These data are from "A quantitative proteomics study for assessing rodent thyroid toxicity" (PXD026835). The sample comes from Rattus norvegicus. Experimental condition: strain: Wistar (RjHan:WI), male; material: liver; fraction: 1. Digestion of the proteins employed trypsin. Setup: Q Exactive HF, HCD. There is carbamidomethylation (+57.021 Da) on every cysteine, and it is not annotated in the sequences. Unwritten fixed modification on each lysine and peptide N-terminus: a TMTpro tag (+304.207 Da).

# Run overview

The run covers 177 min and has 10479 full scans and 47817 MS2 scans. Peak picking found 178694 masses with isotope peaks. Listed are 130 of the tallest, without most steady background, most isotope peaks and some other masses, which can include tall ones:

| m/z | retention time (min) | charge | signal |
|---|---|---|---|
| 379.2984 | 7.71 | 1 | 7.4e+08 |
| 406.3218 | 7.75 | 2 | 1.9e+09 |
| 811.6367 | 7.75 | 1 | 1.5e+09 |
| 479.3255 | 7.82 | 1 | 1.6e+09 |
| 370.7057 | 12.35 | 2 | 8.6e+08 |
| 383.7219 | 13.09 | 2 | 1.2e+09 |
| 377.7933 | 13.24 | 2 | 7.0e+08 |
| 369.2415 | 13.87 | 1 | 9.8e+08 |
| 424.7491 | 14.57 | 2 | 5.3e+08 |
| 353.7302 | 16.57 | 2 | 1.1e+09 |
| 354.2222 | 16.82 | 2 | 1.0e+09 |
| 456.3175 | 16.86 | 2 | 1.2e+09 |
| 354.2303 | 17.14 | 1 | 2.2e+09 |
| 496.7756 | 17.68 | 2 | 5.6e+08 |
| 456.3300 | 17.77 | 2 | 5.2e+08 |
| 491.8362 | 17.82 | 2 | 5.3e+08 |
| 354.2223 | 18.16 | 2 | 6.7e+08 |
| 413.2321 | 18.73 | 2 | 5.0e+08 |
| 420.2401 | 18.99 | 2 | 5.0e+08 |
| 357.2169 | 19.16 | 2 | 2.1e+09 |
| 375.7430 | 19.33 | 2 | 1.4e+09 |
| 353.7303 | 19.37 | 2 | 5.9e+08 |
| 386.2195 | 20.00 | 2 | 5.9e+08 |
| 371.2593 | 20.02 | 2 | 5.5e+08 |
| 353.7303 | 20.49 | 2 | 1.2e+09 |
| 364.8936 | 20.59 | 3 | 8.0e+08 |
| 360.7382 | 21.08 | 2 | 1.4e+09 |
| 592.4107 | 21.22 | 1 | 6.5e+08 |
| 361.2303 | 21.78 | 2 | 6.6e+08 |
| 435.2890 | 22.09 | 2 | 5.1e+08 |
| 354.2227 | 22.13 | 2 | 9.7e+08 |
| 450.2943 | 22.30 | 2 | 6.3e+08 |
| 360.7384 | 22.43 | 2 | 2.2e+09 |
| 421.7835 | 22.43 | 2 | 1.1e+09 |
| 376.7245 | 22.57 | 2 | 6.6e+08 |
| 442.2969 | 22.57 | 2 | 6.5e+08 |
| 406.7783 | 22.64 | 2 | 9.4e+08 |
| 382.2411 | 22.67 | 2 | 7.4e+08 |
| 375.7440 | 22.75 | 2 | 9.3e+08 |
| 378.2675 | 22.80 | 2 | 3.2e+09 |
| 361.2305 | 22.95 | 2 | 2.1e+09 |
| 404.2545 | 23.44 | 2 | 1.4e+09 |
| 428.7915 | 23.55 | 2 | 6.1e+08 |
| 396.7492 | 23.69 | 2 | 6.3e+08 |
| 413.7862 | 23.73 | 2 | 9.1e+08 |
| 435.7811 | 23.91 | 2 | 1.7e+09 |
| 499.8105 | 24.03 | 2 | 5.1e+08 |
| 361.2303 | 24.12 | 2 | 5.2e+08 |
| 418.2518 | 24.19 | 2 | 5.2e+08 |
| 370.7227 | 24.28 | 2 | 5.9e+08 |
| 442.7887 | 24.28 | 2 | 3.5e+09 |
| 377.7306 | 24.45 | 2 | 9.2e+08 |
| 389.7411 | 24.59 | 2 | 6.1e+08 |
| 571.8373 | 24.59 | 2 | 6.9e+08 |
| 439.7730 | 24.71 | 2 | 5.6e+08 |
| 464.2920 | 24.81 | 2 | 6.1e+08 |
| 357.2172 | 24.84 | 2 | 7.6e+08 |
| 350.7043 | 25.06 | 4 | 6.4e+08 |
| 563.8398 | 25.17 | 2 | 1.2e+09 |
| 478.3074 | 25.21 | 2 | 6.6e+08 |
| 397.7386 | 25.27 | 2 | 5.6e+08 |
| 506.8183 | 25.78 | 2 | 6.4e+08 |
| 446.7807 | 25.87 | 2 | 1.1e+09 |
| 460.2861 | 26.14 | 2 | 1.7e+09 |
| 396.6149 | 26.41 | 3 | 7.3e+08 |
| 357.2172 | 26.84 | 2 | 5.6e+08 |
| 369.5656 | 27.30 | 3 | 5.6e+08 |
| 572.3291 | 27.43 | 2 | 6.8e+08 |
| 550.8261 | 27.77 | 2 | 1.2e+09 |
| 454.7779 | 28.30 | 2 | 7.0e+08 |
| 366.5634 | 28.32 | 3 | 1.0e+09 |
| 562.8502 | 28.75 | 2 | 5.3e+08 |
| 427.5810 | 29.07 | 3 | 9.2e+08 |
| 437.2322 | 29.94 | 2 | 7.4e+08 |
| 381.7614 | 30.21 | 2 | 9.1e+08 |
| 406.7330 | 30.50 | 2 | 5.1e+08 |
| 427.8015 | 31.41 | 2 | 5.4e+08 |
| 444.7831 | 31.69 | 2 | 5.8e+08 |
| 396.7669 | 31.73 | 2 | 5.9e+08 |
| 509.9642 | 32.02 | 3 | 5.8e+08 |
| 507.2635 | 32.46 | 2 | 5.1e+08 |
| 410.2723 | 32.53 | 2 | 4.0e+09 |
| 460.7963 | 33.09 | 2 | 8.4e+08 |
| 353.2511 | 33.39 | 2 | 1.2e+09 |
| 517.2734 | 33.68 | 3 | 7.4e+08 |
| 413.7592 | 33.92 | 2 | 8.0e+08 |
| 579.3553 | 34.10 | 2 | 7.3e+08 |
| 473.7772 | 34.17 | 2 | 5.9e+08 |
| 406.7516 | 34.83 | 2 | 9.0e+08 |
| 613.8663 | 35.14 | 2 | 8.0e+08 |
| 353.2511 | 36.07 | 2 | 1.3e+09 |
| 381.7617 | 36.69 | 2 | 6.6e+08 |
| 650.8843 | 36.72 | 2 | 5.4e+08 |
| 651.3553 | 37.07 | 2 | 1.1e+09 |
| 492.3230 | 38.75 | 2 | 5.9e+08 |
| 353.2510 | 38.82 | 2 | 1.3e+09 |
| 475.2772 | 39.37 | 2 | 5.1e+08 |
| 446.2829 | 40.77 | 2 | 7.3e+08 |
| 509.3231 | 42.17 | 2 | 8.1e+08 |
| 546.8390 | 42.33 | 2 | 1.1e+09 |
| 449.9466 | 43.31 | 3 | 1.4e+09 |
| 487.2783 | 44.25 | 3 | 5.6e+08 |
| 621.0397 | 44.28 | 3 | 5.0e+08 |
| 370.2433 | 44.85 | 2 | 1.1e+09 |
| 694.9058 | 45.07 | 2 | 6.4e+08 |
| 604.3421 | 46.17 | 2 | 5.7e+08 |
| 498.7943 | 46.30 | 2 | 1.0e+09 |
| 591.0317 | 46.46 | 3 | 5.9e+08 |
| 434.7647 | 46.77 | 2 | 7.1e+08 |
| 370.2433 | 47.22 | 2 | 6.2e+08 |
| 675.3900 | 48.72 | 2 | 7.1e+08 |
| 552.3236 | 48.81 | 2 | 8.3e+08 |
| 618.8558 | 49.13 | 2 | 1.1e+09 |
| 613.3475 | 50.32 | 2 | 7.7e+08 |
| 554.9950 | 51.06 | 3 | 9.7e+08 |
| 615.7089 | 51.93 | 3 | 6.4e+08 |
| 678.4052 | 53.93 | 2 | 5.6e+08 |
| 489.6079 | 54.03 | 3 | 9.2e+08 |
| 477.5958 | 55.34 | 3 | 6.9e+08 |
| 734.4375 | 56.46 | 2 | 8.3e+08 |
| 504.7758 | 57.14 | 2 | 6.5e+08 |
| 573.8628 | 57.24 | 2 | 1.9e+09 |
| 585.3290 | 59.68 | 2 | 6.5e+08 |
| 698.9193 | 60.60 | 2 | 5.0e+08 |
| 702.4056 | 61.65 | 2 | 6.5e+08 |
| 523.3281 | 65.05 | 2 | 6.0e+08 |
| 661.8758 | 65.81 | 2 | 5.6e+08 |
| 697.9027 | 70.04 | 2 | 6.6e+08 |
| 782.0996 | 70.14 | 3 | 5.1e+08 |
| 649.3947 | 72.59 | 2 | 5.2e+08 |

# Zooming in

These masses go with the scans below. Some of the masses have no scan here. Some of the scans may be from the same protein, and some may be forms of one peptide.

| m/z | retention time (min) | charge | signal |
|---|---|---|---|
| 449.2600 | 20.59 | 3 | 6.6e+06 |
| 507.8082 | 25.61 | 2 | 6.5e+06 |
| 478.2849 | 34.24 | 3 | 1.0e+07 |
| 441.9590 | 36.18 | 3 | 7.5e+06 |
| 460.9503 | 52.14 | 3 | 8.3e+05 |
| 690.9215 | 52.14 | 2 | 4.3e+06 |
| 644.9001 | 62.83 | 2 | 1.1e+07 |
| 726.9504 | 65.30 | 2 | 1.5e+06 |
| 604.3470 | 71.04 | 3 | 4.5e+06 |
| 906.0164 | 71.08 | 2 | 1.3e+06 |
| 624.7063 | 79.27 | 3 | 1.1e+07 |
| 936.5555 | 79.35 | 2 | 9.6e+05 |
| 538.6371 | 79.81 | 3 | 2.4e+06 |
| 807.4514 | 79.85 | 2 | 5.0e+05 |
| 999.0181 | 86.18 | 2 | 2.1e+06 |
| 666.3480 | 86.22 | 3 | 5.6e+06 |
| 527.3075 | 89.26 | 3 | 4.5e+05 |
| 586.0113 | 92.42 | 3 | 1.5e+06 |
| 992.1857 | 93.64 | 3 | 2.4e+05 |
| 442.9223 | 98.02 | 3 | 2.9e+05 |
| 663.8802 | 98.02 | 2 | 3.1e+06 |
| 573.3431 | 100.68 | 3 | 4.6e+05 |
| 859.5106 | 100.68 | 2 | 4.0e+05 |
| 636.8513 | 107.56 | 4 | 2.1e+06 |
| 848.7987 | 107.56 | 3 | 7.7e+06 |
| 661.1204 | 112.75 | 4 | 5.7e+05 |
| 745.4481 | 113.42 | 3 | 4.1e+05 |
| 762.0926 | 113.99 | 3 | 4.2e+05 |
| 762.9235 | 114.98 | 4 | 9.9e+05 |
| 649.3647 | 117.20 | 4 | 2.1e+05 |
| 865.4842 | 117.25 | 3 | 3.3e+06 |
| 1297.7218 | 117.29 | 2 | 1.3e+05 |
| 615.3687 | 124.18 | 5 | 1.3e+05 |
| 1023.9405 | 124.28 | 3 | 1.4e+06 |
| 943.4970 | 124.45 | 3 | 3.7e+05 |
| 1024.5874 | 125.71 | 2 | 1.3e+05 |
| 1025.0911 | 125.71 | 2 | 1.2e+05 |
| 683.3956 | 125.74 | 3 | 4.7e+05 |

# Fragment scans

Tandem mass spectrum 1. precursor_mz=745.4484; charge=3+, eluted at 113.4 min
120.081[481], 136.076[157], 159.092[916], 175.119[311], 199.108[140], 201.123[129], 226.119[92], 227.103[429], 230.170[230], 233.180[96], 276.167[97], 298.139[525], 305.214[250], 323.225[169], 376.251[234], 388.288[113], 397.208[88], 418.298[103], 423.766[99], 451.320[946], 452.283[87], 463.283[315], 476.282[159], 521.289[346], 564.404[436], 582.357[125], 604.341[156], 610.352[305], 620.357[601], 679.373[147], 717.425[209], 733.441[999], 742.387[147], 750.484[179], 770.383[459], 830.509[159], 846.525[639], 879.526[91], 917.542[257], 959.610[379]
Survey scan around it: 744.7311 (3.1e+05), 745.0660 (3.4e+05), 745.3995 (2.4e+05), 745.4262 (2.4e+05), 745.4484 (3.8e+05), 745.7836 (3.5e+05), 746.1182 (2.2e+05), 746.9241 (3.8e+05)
Best match: TDVIILPEAVEWIK (99%)
Protein: Endoplasmic reticulum aminopeptidase 1 (Erap1, Q9JJ22)
Peak annotations: 451.320 [y1], 564.404 [y2], 750.484 [y3], 879.526 [y4], 521.289 [b2], 620.357 [b3], 733.441 [b4], 846.525 [b5], 959.610 [b6], 199.108 [int PE-CO], 227.103 [int PE], 298.139 [int PEA], 397.208 [int PEAV], 159.092 [imm W], 305.214 [whole tag]

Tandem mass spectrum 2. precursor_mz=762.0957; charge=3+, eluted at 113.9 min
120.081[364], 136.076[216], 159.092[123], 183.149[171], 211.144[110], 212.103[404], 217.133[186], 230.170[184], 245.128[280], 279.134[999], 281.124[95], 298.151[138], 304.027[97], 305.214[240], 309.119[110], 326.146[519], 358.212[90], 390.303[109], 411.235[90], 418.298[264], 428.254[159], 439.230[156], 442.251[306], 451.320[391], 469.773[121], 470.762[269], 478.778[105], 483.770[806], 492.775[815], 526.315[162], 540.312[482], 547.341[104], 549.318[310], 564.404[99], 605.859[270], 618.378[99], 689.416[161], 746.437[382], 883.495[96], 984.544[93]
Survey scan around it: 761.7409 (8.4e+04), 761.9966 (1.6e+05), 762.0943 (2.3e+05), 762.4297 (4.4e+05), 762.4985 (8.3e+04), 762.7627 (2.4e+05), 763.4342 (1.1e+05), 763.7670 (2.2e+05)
Best match: LEAAGHTLIPFLPNNIPY (99%)
Protein: Fatty-acid amide hydrolase 1 (Faah, P97612)
Peak annotations: 279.134 [y2], 418.298 [b1], 547.341 [b2], 618.378 [b3], 689.416 [b4], 746.437 [b5], 883.495 [b6], 442.251 [b6^2], 984.544 [b7], 492.775 [b7^2], 549.318 [b8^2], 605.859 [b9^2], 483.770 [b7-H2O^2], 540.312 [b8-H2O^2], 390.303 [a1], 183.149 [int IP-CO], 211.144 [int IP], 212.103 [int PN], 217.133 [int PF-CO], 245.128 [int PF], 326.146 [int PNN], 358.212 [int IPF], 439.230 [int LPNN], 120.081 [imm F], 136.076 [imm Y], 305.214 [whole tag]

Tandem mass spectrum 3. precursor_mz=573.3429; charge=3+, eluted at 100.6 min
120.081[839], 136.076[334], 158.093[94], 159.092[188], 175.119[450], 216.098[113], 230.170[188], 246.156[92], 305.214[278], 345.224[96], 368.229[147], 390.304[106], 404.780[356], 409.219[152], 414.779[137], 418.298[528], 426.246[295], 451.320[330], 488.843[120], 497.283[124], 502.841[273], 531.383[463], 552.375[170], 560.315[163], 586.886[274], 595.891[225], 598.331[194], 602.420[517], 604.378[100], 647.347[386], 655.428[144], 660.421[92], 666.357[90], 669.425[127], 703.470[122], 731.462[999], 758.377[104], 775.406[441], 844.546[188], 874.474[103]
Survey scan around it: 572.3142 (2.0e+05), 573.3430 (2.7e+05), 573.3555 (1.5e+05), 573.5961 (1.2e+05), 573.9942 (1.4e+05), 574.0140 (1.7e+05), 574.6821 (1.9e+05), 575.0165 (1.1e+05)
Best match: LLAELVQSSQVAR (99%)
Protein: Ectonucleoside triphosphate diphosphohydrolase 8 (Entpd8, Q5DRK1)
Peak annotations: 175.119 [y1], 246.156 [y2], 345.224 [y3], 560.315 [y5], 647.347 [y6], 775.406 [y7], 874.474 [y8], 418.298 [b1], 531.383 [b2], 602.420 [b3], 731.462 [b4], 844.546 [b5], 158.093 [y1-NH3], 758.377 [y7-NH3], 390.304 [a1], 703.470 [a4], 216.098 [int QS], 305.214 [whole tag]

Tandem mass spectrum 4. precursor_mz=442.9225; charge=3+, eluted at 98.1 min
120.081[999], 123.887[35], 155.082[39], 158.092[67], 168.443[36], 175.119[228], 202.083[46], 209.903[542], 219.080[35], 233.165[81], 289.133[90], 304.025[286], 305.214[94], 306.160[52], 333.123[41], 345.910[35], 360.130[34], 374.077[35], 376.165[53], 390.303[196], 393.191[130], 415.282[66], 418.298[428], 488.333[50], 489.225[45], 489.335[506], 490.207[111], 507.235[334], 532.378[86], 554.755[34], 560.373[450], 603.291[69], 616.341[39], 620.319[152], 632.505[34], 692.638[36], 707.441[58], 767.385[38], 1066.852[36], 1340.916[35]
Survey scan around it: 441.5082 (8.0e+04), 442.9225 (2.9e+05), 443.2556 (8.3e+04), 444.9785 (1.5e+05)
Best match: LAAFLNSMR (99%)
Protein: Fatty-acid amide hydrolase 1 (Faah, P97612)
Peak annotations: 175.119 [y1], 306.160 [y2], 393.191 [y3], 507.235 [y4], 620.319 [y5], 767.385 [y6], 418.298 [b1], 489.335 [b2], 560.373 [b3], 707.441 [b4], 158.092 [y1-NH3], 289.133 [y2-NH3], 376.165 [y3-NH3], 489.225 [y4-H2O], 490.207 [y4-NH3], 603.291 [y5-NH3], 390.303 [a1], 532.378 [a3], 202.083 [int NS], 219.080 [int SM], 333.123 [int NSM], 120.081 [imm F], 305.214 [whole tag]

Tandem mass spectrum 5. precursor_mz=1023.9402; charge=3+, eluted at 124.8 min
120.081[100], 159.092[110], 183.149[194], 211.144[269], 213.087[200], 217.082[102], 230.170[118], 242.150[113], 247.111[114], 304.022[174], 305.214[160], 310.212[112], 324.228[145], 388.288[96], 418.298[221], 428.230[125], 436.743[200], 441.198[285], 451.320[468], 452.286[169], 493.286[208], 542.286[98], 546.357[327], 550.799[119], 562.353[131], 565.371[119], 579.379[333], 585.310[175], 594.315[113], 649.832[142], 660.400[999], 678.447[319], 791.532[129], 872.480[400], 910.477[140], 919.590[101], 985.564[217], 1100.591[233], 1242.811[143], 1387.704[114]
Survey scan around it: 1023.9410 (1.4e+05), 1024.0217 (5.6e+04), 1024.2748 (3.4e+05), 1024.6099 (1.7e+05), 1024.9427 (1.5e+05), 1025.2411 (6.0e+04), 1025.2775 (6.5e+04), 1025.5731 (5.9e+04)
Best match: LQNPDLDSEALLTLPLLQLVQK (99%)
Protein: Fatty-acid amide hydrolase 1 (Faah, P97612)
Peak annotations: 451.320 [y1], 579.379 [y2], 678.447 [y3], 791.532 [y4], 919.590 [y5], 1242.811 [y8], 418.298 [b1], 546.357 [b2], 660.400 [b3], 872.480 [b5], 985.564 [b6], 1100.591 [b7], 1387.704 [b10], 562.353 [y2-NH3], 183.149 [int LP-CO], 211.144 [int LP], 213.087 [int PD], 217.082 [int SE], 242.150 [int LQ], 324.228 [int LPL], 441.198 [int PDLD], 452.286 [int PLLQ], 565.371 [int PLLQL], 305.214 [whole tag]

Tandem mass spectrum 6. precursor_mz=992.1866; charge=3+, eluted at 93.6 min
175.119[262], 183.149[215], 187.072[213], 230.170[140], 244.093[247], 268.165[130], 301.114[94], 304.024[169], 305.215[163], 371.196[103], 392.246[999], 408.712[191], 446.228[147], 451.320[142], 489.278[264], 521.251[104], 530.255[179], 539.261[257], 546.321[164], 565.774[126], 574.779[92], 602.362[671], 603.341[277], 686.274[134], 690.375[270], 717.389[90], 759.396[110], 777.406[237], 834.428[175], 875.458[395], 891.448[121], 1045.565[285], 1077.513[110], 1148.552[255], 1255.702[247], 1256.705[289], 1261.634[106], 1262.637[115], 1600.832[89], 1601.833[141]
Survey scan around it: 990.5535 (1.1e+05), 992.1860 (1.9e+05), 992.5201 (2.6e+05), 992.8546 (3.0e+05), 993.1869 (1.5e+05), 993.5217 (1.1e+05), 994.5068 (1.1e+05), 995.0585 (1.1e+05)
Best match: SPGGSSGGEGALIGSGGSPLGLGTDIGGSIR (99%)
Protein: Fatty-acid amide hydrolase 1 (Faah, P97612)
Peak annotations: 175.119 [y1], 489.278 [y5], 602.362 [y6], 717.389 [y7], 875.458 [y9], 1045.565 [y11], 1255.702 [y13], 1600.832 [y18], 392.246 [b1], 546.321 [b3], 603.341 [b4], 690.375 [b5], 777.406 [b6], 834.428 [b7], 891.448 [b8], 1077.513 [b10], 1148.552 [b11], 1261.634 [b12], 759.396 [b6-H2O], 187.072 [int GE], 244.093 [int GGE], 268.165 [int PLG], 301.114 [int GGEG], 305.215 [whole tag], 1256.705 [y13 iso1], 1262.637 [b12 iso1], 1601.833 [y18 iso1]

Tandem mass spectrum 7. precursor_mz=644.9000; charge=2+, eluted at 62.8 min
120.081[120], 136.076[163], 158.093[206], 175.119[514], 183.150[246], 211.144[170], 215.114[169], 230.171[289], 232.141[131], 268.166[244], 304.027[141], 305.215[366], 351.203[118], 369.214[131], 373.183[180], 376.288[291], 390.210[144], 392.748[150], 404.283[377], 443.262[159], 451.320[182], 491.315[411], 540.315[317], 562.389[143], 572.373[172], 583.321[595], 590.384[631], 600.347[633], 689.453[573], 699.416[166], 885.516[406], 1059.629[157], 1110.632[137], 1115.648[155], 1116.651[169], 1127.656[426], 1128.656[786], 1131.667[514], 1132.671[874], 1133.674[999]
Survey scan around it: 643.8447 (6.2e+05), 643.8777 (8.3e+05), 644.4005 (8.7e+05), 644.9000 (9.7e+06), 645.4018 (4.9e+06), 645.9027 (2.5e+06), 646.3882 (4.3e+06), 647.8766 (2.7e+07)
Best match: VSVVPLGTGR (99%)
Protein: 3-beta-hydroxysteroid-Delta(8),Delta(7)-isomerase (Ebp, Q9JJ46)
Peak annotations: 175.119 [y1], 232.141 [y2], 390.210 [y4], 600.347 [y6], 699.416 [y7], 885.516 [y9], 443.262 [y9^2], 404.283 [b1], 491.315 [b2], 590.384 [b3], 689.453 [b4], 158.093 [y1-NH3], 215.114 [y2-NH3], 373.183 [y4-NH3], 583.321 [y6-NH3], 572.373 [b3-H2O], 376.288 [a1], 562.389 [a3], 183.150 [int PL-CO], 211.144 [int PL], 268.166 [int PLG], 369.214 [int PLGT], 305.215 [whole tag]

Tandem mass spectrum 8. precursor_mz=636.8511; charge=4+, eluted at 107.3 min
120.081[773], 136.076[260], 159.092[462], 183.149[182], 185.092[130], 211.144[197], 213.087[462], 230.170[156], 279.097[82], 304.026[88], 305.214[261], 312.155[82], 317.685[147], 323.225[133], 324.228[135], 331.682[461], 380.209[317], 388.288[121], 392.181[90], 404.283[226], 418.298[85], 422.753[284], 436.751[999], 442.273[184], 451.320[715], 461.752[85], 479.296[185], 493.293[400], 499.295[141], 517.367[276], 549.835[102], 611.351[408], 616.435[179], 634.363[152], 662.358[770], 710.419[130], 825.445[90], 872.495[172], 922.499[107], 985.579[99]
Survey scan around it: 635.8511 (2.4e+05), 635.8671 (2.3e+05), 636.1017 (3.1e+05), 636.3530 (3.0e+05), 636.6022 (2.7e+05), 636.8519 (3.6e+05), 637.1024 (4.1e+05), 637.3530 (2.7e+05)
Best match: HGYPLILYDVFPDVCK (99%)
Protein: 3-hydroxyisobutyrate dehydrogenase, mitochondrial (Hibadh, P29266)
Peak annotations: 451.320 [y1], 611.351 [y2], 710.419 [y3], 825.445 [y4], 922.499 [y5], 461.752 [y5^2], 442.273 [b1], 499.295 [b2], 662.358 [b3], 331.682 [b3^2], 380.209 [b4^2], 872.495 [b5], 436.751 [b5^2], 985.579 [b6], 493.293 [b6^2], 549.835 [b7^2], 634.363 [a3], 183.149 [int PL-CO], 185.092 [int PD-CO], 211.144 [int PL], 213.087 [int PD], 279.097 [int YD], 312.155 [int PDV], 324.228 [int PLI], 392.181 [int LYD], 120.081 [imm F], 136.076 [imm Y], 305.214 [whole tag]

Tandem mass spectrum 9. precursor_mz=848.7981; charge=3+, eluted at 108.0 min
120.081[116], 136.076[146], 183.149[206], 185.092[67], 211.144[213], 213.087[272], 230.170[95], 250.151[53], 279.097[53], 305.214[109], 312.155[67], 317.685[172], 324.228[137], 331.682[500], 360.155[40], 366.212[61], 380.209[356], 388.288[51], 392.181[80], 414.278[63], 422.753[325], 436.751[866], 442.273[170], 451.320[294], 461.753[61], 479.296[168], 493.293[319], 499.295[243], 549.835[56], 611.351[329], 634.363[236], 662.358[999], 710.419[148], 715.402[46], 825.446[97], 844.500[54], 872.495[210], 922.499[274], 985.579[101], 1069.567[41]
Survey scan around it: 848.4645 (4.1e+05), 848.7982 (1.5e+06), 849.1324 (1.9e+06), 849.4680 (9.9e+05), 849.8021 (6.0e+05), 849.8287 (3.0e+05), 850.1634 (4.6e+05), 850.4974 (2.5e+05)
The same neutral mass as scan 8, in a different charge state. The peaks in common include that scan's b6^2, b7^2, y1, y2, y3, y4, y5 and y5^2.
Best match: HGYPLILYDVFPDVCK (99%)
Protein: 3-hydroxyisobutyrate dehydrogenase, mitochondrial (Hibadh, P29266)
Peak annotations: 451.320 [y1], 611.351 [y2], 710.419 [y3], 825.446 [y4], 922.499 [y5], 461.753 [y5^2], 1069.567 [y6], 442.273 [b1], 499.295 [b2], 250.151 [b2^2], 662.358 [b3], 331.682 [b3^2], 380.209 [b4^2], 872.495 [b5], 436.751 [b5^2], 985.579 [b6], 493.293 [b6^2], 549.835 [b7^2], 414.278 [a1], 634.363 [a3], 844.500 [a5], 183.149 [int PL-CO], 185.092 [int PD-CO], 211.144 [int PL], 213.087 [int PD], 279.097 [int YD], 312.155 [int PDV], 324.228 [int PLI], 360.155 [int FPD], 392.181 [int LYD], 715.402 [int PLILYD], 120.081 [imm F], 136.076 [imm Y], 305.214 [whole tag]

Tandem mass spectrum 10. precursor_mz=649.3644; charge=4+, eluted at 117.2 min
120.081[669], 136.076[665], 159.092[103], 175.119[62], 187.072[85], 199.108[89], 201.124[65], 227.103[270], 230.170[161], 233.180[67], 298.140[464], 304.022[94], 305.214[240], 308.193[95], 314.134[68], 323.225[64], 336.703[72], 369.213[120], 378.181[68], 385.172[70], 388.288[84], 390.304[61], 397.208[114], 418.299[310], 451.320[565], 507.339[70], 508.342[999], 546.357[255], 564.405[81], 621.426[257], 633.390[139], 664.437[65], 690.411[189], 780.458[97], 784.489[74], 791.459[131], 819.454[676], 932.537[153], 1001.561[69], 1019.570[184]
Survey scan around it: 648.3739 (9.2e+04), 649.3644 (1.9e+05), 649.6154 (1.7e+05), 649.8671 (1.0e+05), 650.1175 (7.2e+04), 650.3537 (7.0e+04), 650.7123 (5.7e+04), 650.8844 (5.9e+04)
Best match: LQSGELSPEAVFFTYLGK (99%)
Protein: Fatty-acid amide hydrolase 1 (Faah, P97612)
Peak annotations: 451.320 [y1], 508.342 [y2], 621.426 [y3], 784.489 [y4], 418.299 [b1], 546.357 [b2], 633.390 [b3], 690.411 [b4], 819.454 [b5], 932.537 [b6], 1019.570 [b7], 1001.561 [b7-H2O], 390.304 [a1], 791.459 [a5], 187.072 [int GE], 199.108 [int PE-CO], 201.124 [int LS], 227.103 [int PE], 298.140 [int PEA], 314.134 [int SPE], 385.172 [int SPEA], 397.208 [int PEAV], 120.081 [imm F], 136.076 [imm Y], 305.214 [whole tag]

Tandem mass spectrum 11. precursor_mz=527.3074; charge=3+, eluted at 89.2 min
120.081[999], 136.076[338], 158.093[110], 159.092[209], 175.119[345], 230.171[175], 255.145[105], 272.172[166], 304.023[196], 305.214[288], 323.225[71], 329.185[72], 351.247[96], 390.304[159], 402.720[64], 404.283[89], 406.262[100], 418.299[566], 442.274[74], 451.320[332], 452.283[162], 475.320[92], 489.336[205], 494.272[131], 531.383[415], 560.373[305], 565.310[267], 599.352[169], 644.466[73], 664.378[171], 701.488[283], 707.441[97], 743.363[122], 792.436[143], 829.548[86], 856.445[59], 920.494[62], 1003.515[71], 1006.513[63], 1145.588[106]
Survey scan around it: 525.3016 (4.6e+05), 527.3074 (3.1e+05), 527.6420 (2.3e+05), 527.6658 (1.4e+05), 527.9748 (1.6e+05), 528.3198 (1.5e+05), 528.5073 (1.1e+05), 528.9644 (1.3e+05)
Relative to scan 4, the neutral mass is about 253.15 Da heavier. The peaks in common include that scan's b1, b2, b3, b4 and y1.
Best match: LAAFLNSMRPR (99%)
Protein: Fatty-acid amide hydrolase 1 (Faah, P97612)
Peak annotations: 175.119 [y1], 272.172 [y2], 418.299 [b1], 489.336 [b2], 560.373 [b3], 707.441 [b4], 158.093 [y1-NH3], 255.145 [y2-NH3], 743.363 [y6-NH3], 856.445 [y7-NH3], 1003.515 [y8-NH3], 1145.588 [y10-NH3], 390.304 [a1], 120.081 [imm F], 305.214 [whole tag]

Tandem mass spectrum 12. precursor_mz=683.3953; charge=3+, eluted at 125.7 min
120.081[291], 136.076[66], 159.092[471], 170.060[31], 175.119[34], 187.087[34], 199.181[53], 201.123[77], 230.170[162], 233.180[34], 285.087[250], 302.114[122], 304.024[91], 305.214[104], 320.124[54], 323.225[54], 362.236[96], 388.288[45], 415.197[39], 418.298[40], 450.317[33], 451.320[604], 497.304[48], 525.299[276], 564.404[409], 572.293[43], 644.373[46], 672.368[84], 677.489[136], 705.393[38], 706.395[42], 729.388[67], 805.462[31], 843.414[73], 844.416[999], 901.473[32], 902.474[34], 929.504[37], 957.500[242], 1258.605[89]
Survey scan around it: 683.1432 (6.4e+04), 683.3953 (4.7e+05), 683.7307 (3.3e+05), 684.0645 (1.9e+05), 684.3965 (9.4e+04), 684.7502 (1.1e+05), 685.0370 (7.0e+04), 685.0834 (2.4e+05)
Best match: GYFGDIWDIILK (99%)
Protein: Fatty-acid amide hydrolase 1 (Faah, P97612)
Peak annotations: 451.320 [y1], 564.404 [y2], 677.489 [y3], 362.236 [b1], 525.299 [b2], 672.368 [b3], 729.388 [b4], 844.416 [b5], 957.500 [b6], 1258.605 [b8], 497.304 [a2], 644.373 [a3], 929.504 [a6], 302.114 [int WD], 320.124 [int FGD], 415.197 [int DIW], 120.081 [imm F], 136.076 [imm Y], 159.092 [imm W], 305.214 [whole tag]

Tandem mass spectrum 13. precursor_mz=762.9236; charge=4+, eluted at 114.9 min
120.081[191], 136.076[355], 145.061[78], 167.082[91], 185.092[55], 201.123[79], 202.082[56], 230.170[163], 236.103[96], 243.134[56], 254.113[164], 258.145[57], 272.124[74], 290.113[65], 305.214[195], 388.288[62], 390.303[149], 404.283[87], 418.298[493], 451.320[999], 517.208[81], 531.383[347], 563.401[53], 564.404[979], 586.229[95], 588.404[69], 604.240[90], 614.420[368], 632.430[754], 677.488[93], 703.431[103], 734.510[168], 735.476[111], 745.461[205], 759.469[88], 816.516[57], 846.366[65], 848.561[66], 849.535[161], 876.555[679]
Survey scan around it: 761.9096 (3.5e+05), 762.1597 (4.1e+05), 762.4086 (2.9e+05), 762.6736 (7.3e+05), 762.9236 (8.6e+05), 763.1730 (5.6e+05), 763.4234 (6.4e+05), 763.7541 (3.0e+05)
Best match: IITMLPSSMNSIEVYSGAN(deam)GILK at M+1 (85%); alternatively something unlisted (15%)
Protein: 3-hydroxyisobutyrate dehydrogenase, mitochondrial (Hibadh, P29266)
Peak annotations: 451.320 [y1], 564.404 [y2], 677.488 [y3], 734.510 [y4], 849.535 [y5], 418.298 [b1], 531.383 [b2], 632.430 [b3], 876.555 [b5], 614.420 [b3-H2O], 745.461 [b4-H2O], 390.303 [a1], 848.561 [a5], 145.061 [int SG], 167.082 [int PS-H2O], 185.092 [int PS], 201.123 [int SI], 202.082 [int NS], 243.134 [int IE], 254.113 [int PSS-H2O], 272.124 [int PSS], 517.208 [int PSSMN], 604.240 [int PSSMNS], 136.076 [imm Y], 305.214 [whole tag]

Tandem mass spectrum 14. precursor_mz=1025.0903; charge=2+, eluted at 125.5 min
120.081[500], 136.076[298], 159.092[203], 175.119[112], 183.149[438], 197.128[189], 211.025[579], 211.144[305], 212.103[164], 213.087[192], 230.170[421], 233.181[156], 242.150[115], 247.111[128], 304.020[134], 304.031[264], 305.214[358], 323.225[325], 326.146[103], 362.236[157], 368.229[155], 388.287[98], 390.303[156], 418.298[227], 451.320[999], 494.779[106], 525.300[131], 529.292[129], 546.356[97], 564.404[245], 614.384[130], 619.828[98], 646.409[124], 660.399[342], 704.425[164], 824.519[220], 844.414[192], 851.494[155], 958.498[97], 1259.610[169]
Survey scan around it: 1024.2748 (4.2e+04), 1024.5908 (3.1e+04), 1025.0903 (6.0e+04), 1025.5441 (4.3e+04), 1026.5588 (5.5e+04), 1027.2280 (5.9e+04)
Best match: GYFGDIWDIILK at M+1 (99%)
Protein: Fatty-acid amide hydrolase 1 (Faah, P97612)
Peak annotations: 451.320 [y1], 564.404 [y2], 660.399 [y8^2], 362.236 [b1], 525.300 [b2], 844.414 [b5], 120.081 [imm F], 136.076 [imm Y], 159.092 [imm W], 305.214 [whole tag]

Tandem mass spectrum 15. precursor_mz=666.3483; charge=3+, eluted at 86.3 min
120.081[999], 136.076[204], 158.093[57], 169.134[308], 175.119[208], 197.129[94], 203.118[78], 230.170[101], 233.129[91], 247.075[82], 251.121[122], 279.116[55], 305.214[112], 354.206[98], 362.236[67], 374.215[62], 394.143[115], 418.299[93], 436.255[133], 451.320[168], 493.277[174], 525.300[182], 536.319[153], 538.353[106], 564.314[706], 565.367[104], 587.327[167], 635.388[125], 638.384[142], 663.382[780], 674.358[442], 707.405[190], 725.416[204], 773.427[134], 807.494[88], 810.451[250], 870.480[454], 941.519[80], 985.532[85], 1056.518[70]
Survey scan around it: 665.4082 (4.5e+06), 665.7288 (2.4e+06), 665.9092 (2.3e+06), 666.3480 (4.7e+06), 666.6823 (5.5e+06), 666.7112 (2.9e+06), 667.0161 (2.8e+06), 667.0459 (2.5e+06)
Best match: MGAVFMDAPVSGGVGAAR (99%)
Protein: 3-hydroxyisobutyrate dehydrogenase, mitochondrial (Hibadh, P29266)
Peak annotations: 175.119 [y1], 374.215 [y4], 587.327 [y7], 674.358 [y8], 773.427 [y9], 870.480 [y10], 941.519 [y11], 436.255 [b1], 493.277 [b2], 564.314 [b3], 663.382 [b4], 810.451 [b5], 1056.518 [b7], 158.093 [y1-NH3], 536.319 [a3], 635.388 [a4], 169.134 [int PV-CO], 197.129 [int PV], 247.075 [int MD], 251.121 [int FM-CO], 279.116 [int FM], 394.143 [int FMD], 120.081 [imm F], 305.214 [whole tag]

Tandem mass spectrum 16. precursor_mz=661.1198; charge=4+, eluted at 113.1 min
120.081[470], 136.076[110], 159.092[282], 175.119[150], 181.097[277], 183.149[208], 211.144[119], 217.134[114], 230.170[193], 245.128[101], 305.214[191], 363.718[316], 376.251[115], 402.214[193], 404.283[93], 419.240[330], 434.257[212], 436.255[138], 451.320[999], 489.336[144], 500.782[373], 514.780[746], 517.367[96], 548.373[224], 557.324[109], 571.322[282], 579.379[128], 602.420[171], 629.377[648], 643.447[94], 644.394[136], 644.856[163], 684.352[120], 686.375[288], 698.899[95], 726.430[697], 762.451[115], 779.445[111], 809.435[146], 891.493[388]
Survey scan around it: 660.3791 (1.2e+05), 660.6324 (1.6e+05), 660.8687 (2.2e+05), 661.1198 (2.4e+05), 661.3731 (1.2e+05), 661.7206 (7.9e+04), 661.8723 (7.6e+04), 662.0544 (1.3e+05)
Best match: ALLCEHLFTLDPTVPPLPFR at M+1 (99%)
Protein: Fatty-acid amide hydrolase 1 (Faah, P97612)
Peak annotations: 175.119 [y1], 419.240 [y3], 629.377 [y5], 726.430 [y6], 363.718 [y6^2], 376.251 [b1], 489.336 [b2], 602.420 [b3], 762.451 [b4], 891.493 [b5], 514.780 [b6^2], 571.322 [b7^2], 644.856 [b8^2], 809.435 [b11^2], 402.214 [y3-NH3], 686.375 [b9-H2O^2], 183.149 [int PL-CO], 211.144 [int PL], 217.134 [int PF-CO], 245.128 [int PF], 120.081 [imm F], 305.214 [whole tag]

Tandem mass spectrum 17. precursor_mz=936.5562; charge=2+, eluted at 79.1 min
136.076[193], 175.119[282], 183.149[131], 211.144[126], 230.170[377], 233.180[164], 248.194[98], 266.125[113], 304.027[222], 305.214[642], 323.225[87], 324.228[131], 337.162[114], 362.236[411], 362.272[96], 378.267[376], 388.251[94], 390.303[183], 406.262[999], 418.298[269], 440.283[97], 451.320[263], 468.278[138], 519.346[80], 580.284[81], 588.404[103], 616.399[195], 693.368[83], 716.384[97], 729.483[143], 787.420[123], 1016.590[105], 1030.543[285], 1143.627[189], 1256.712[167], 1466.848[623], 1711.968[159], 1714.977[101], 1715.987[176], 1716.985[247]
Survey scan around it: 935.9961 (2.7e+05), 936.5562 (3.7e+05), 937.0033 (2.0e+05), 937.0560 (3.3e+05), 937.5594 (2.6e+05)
Best match: TPILLGSVAHQIYR (99%)
Protein: 3-hydroxyisobutyrate dehydrogenase, mitochondrial (Hibadh, P29266)
Peak annotations: 175.119 [y1], 716.384 [y5], 787.420 [y6], 1030.543 [y9], 1143.627 [y10], 1256.712 [y11], 1466.848 [y13], 406.262 [b1], 616.399 [b3], 729.483 [b4], 378.267 [a1], 588.404 [a3], 183.149 [int PI-CO], 211.144 [int PI], 266.125 [int HQ], 324.228 [int PIL], 337.162 [int AHQ], 136.076 [imm Y], 305.214 [whole tag]

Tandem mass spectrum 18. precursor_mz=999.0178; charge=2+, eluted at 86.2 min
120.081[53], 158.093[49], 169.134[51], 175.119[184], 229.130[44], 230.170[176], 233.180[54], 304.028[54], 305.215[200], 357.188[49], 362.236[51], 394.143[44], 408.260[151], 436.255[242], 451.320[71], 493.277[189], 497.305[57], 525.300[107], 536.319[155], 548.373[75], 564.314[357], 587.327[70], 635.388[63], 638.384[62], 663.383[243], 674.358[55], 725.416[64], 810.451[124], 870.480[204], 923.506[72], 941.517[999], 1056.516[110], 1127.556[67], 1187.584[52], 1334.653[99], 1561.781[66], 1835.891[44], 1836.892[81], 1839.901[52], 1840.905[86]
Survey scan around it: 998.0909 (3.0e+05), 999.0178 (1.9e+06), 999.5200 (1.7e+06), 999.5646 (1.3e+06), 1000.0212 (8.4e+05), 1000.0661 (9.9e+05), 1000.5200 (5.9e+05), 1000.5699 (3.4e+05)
Same neutral mass as scan 15, at another charge and at about the same time. Shared peaks include that scan's b4, b5, b7, y1, y7, y8, y10 and y11.
Best match: MGAVFMDAPVSGGVGAAR (99%)
Protein: 3-hydroxyisobutyrate dehydrogenase, mitochondrial (Hibadh, P29266)
Peak annotations: 175.119 [y1], 587.327 [y7], 674.358 [y8], 870.480 [y10], 941.517 [y11], 1187.584 [y13], 1334.653 [y14], 1561.781 [y17], 436.255 [b1], 493.277 [b2], 564.314 [b3], 663.383 [b4], 810.451 [b5], 1056.516 [b7], 1127.556 [b8], 158.093 [y1-NH3], 229.130 [y2-NH3], 357.188 [y4-NH3], 923.506 [y11-H2O], 408.260 [a1], 536.319 [a3], 635.388 [a4], 394.143 [int FMD], 120.081 [imm F], 305.215 [whole tag]

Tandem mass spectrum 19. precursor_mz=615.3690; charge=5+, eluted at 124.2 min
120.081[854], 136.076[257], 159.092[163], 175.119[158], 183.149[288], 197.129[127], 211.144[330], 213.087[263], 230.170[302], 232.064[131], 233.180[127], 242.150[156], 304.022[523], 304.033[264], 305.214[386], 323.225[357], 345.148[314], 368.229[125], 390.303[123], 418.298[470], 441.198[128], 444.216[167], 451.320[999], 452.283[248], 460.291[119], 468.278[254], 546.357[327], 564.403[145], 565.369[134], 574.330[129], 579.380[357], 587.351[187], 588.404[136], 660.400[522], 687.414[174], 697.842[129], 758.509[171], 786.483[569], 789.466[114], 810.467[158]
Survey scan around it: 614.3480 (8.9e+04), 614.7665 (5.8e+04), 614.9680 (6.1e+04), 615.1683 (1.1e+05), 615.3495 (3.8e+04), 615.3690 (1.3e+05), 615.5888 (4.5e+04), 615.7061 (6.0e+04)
Best match: LQNPDLDSEALLTLPLLQLVQK at M+3 (80%); alternatively something unlisted (20%)
Protein: Fatty-acid amide hydrolase 1 (Faah, P97612), if the peptide is right
Peak annotations: 451.320 [y1], 579.380 [y2], 418.298 [b1], 546.357 [b2], 660.400 [b3], 390.303 [a1], 441.198 [int PDLD], 565.369 [int PLLQL], 305.214 [whole tag]

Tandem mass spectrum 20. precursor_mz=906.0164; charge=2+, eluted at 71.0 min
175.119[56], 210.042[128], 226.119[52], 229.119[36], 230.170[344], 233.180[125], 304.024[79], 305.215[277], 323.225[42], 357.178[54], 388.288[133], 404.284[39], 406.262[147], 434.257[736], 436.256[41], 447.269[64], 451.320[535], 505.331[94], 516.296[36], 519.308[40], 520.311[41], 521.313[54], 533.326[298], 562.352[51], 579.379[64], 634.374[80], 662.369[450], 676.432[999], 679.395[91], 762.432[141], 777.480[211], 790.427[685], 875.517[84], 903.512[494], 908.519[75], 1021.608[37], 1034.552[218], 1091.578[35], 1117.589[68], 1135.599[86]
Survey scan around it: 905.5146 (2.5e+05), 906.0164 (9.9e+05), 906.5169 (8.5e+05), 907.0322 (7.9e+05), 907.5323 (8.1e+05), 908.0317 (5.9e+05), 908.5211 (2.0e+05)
Best match: EVEQLMTPQK (99%)
Protein: Fatty-acid amide hydrolase 1 (Faah, P97612)
Peak annotations: 451.320 [y1], 579.379 [y2], 676.432 [y3], 777.480 [y4], 908.519 [y5], 1021.608 [y6], 434.257 [b1], 533.326 [b2], 662.369 [b3], 790.427 [b4], 903.512 [b5], 1034.552 [b6], 1135.599 [b7], 562.352 [y2-NH3], 1117.589 [b7-H2O], 406.262 [a1], 505.331 [a2], 634.374 [a3], 762.432 [a4], 875.517 [a5], 226.119 [int PQ], 229.119 [int VE], 357.178 [int VEQ], 305.215 [whole tag]

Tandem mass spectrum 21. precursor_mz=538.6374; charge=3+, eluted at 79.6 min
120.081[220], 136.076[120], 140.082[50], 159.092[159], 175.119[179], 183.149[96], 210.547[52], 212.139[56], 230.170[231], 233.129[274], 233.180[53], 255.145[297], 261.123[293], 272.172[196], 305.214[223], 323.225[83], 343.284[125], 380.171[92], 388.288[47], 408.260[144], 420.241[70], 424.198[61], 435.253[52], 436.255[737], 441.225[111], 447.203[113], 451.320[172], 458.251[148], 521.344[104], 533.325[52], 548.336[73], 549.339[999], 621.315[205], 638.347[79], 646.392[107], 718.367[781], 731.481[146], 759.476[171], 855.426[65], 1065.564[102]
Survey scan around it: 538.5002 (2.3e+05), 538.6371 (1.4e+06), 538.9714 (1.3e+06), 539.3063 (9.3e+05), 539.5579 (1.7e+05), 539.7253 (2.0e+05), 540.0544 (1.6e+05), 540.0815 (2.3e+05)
Best match: MLPLHPYWPR (99%)
Protein: 3-beta-hydroxysteroid-Delta(8),Delta(7)-isomerase (Ebp, Q9JJ46)
Peak annotations: 175.119 [y1], 272.172 [y2], 458.251 [y3], 621.315 [y4], 718.367 [y5], 855.426 [y6], 1065.564 [y8], 436.255 [b1], 549.339 [b2], 646.392 [b3], 759.476 [b4], 255.145 [y2-NH3], 441.225 [y3-NH3], 408.260 [a1], 521.344 [a2], 731.481 [a4], 233.129 [int PY-CO], 261.123 [int PY], 447.203 [int PYW], 136.076 [imm Y], 159.092 [imm W], 305.214 [whole tag]

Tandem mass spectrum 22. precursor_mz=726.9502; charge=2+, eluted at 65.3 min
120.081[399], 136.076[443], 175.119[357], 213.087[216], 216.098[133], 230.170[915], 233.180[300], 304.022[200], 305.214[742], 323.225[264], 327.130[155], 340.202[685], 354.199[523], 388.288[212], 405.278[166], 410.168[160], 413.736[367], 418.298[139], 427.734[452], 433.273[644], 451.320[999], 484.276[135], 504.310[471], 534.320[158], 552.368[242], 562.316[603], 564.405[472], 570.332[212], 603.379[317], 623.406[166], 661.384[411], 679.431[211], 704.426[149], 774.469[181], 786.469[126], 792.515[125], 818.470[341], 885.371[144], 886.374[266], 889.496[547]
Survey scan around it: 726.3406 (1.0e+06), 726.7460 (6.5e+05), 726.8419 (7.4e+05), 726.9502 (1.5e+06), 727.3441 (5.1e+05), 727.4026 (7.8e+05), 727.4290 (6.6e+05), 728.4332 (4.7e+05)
Best match: QEVIDIK (99%)
Protein: Endoplasmic reticulum aminopeptidase 1 (Erap1, Q9JJ22)
Peak annotations: 451.320 [y1], 564.405 [y2], 679.431 [y3], 792.515 [y4], 433.273 [b1], 562.316 [b2], 661.384 [b3], 774.469 [b4], 889.496 [b5], 405.278 [a1], 534.320 [a2], 305.214 [whole tag]

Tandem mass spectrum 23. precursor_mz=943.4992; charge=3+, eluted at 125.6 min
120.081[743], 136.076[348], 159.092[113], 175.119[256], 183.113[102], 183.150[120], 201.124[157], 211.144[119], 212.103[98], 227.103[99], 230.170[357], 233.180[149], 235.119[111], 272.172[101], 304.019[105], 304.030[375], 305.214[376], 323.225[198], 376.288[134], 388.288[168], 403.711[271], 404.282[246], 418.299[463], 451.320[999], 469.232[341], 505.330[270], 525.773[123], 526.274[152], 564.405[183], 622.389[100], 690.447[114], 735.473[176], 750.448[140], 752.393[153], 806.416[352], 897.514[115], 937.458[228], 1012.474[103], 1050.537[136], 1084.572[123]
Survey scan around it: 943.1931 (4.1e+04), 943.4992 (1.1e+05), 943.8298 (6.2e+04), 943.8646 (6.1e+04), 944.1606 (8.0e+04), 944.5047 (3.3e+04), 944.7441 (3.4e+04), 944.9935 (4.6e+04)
Best match: ICNNMLLAISMIGTAEAM(ox)NLGIR at M+2 (30%); alternatively ICNNMLLAISM(ox)IGTAEAMNLGIR at M+2 (25%); alternatively something unlisted (45%)
Same sequence; the site is what is uncertain.
Protein: 3-hydroxyisobutyrate dehydrogenase, mitochondrial (Hibadh, P29266), if the peptide is right
Peak annotations under the best match: 175.119 [y1], 418.299 [b1], 806.416 [b4], 937.458 [b5], 1050.537 [b6], 1084.572 [y11-CH4SO], 305.214 [whole tag]

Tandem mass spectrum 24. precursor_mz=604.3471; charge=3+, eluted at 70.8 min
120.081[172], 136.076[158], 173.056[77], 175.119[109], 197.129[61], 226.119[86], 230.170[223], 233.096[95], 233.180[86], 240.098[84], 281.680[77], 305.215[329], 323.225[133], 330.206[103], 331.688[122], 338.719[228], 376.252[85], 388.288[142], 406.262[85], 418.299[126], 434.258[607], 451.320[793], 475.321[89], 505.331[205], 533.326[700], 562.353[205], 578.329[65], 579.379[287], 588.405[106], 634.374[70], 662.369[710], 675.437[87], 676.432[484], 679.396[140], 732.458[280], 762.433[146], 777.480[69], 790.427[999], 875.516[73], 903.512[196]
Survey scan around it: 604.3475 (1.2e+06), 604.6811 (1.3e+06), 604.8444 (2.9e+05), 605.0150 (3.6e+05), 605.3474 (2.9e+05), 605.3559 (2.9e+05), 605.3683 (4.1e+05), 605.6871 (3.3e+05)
The same neutral mass as scan 20, at another charge and at about the same time. Recurring here: that scan's b2, b3, b4, b5, y1, y2, y3 and y4.
Best match: EVEQLMTPQK (99%)
Protein: Fatty-acid amide hydrolase 1 (Faah, P97612)
Peak annotations: 451.320 [y1], 579.379 [y2], 676.432 [y3], 338.719 [y3^2], 777.480 [y4], 434.258 [b1], 533.326 [b2], 662.369 [b3], 790.427 [b4], 903.512 [b5], 562.353 [y2-NH3], 281.680 [y2-NH3^2], 330.206 [y3-NH3^2], 406.262 [a1], 505.331 [a2], 634.374 [a3], 762.433 [a4], 875.516 [a5], 226.119 [int PQ], 233.096 [int MT], 305.215 [whole tag]

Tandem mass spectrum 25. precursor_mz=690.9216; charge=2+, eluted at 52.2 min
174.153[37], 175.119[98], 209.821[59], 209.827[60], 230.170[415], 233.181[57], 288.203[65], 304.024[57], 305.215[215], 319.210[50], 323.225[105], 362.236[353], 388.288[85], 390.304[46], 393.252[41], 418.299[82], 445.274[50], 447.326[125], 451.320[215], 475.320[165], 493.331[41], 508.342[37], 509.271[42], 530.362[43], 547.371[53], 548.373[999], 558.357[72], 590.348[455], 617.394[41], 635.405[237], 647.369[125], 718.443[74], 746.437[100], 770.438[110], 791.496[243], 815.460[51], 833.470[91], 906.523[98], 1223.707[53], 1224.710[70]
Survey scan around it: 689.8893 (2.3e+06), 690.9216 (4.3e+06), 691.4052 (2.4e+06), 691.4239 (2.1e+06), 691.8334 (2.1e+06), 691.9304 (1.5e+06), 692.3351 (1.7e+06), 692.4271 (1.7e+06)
Best match: DQVVSPK (90%)
Protein: Protein ABHD18 (Abhd18, Q4V7A8)
Peak annotations: 451.320 [y1], 548.373 [y2], 635.405 [y3], 647.369 [b3], 746.437 [b4], 833.470 [b5], 530.362 [y2-H2O], 617.394 [y3-H2O], 815.460 [b5-H2O], 718.443 [a4], 305.215 [whole tag]

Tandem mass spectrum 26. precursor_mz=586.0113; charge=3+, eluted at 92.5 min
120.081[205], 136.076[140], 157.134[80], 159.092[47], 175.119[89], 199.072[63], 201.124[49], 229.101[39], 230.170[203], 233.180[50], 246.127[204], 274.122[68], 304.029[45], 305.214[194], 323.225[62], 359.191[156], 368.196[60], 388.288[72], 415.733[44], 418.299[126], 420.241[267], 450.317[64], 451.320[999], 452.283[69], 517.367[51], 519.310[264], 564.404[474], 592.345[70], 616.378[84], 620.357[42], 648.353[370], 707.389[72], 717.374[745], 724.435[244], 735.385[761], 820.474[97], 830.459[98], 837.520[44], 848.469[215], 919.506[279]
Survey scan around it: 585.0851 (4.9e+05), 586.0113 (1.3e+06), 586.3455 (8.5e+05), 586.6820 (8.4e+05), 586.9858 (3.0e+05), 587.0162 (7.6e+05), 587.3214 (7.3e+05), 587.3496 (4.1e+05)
Best match: DVESLALCLK (99%)
Protein: Fatty-acid amide hydrolase 1 (Faah, P97612)
Peak annotations: 451.320 [y1], 564.404 [y2], 724.435 [y3], 837.520 [y4], 420.241 [b1], 519.310 [b2], 648.353 [b3], 735.385 [b4], 848.469 [b5], 919.506 [b6], 717.374 [b4-H2O], 830.459 [b5-H2O], 620.357 [a3], 707.389 [a4], 820.474 [a5], 201.124 [int SL], 246.127 [int LC-CO], 274.122 [int LC], 305.214 [whole tag]

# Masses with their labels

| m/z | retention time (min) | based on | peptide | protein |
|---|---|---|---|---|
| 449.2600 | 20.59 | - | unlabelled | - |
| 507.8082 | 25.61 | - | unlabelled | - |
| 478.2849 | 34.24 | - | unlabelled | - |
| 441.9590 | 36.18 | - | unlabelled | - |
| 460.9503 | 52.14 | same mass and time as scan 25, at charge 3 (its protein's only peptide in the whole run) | DQVVSPK | Abhd18 (rests on one peptide) |
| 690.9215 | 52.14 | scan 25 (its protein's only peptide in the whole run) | DQVVSPK | Abhd18 (rests on one peptide) |
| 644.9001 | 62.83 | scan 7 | VSVVPLGTGR | Ebp |
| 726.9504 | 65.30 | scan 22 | QEVIDIK | Erap1 |
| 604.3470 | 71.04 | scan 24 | EVEQLMTPQK | Faah |
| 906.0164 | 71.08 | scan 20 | EVEQLMTPQK | Faah |
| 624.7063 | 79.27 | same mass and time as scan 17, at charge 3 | TPILLGSVAHQIYR | Hibadh |
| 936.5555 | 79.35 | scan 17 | TPILLGSVAHQIYR | Hibadh |
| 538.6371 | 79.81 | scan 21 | MLPLHPYWPR | Ebp |
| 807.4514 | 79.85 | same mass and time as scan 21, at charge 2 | MLPLHPYWPR | Ebp |
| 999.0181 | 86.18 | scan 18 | MGAVFMDAPVSGGVGAAR | Hibadh |
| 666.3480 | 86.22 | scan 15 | MGAVFMDAPVSGGVGAAR | Hibadh |
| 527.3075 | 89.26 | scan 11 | LAAFLNSMRPR | Faah |
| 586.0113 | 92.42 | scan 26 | DVESLALCLK | Faah |
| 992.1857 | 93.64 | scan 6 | SPGGSSGGEGALIGSGGSPLGLGTDIGGSIR | Faah |
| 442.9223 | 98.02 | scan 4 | LAAFLNSMR | Faah |
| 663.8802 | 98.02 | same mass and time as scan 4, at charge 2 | LAAFLNSMR | Faah |
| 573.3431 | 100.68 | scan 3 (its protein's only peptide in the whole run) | LLAELVQSSQVAR | Entpd8 (rests on one peptide) |
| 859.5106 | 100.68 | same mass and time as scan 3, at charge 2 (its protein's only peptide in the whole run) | LLAELVQSSQVAR | Entpd8 (rests on one peptide) |
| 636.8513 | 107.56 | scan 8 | HGYPLILYDVFPDVCK | Hibadh |
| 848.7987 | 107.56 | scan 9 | HGYPLILYDVFPDVCK | Hibadh |
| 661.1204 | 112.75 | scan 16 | ALLCEHLFTLDPTVPPLPFR at M+1 | Faah |
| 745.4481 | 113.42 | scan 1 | TDVIILPEAVEWIK | Erap1 |
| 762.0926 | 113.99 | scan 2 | LEAAGHTLIPFLPNNIPY | Faah |
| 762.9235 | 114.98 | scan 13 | IITMLPSSMNSIEVYSGAN(deam)GILK at M+1 | Hibadh |
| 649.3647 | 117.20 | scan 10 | LQSGELSPEAVFFTYLGK | Faah |
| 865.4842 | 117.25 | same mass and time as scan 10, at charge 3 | LQSGELSPEAVFFTYLGK | Faah |
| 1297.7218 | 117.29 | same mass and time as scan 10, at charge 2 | LQSGELSPEAVFFTYLGK | Faah |
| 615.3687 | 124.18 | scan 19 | LQNPDLDSEALLTLPLLQLVQK at M+3 (uncertain) | Faah, if the peptide is right |
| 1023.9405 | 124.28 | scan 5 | LQNPDLDSEALLTLPLLQLVQK | Faah |
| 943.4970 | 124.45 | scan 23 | ICNNMLLAISMIGTAEAM(ox)NLGIR at M+2 (only a guess) | Hibadh, if the peptide is right |
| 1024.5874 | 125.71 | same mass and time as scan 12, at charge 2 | GYFGDIWDIILK | Faah |
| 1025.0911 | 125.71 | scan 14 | GYFGDIWDIILK at M+1 | Faah |
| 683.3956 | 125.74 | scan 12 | GYFGDIWDIILK | Faah |

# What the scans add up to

- Scans 1 and 22: 2 peptides of Endoplasmic reticulum aminopeptidase 1 (Erap1, Q9JJ22). These scans cover residues 501-507 and 575-588 of its 930 residues.
- Scans 2, 4, 5, 6, 10, 11, 12, 14, 16, 20, 24 and 26: 10 peptides of Fatty-acid amide hydrolase 1 (Faah, P97612). These scans cover residues 64-103, 213-243, 286-315, 353-370, 429-439, 525-536 and 567-576 of its 579 residues. Scan 19 may belong here too.
- Scans 7 and 21: 2 peptides of 3-beta-hydroxysteroid-Delta(8),Delta(7)-isomerase (Ebp, Q9JJ46). These scans cover residues 5-14 and 53-62 of its 230 residues.
- Scans 8, 9, 13, 15, 17 and 18: 4 peptides of 3-hydroxyisobutyrate dehydrogenase, mitochondrial (Hibadh, P29266). These scans cover residues 60-75, 98-120, 149-166 and 297-310 of its 335 residues. Scan 23 may belong here too.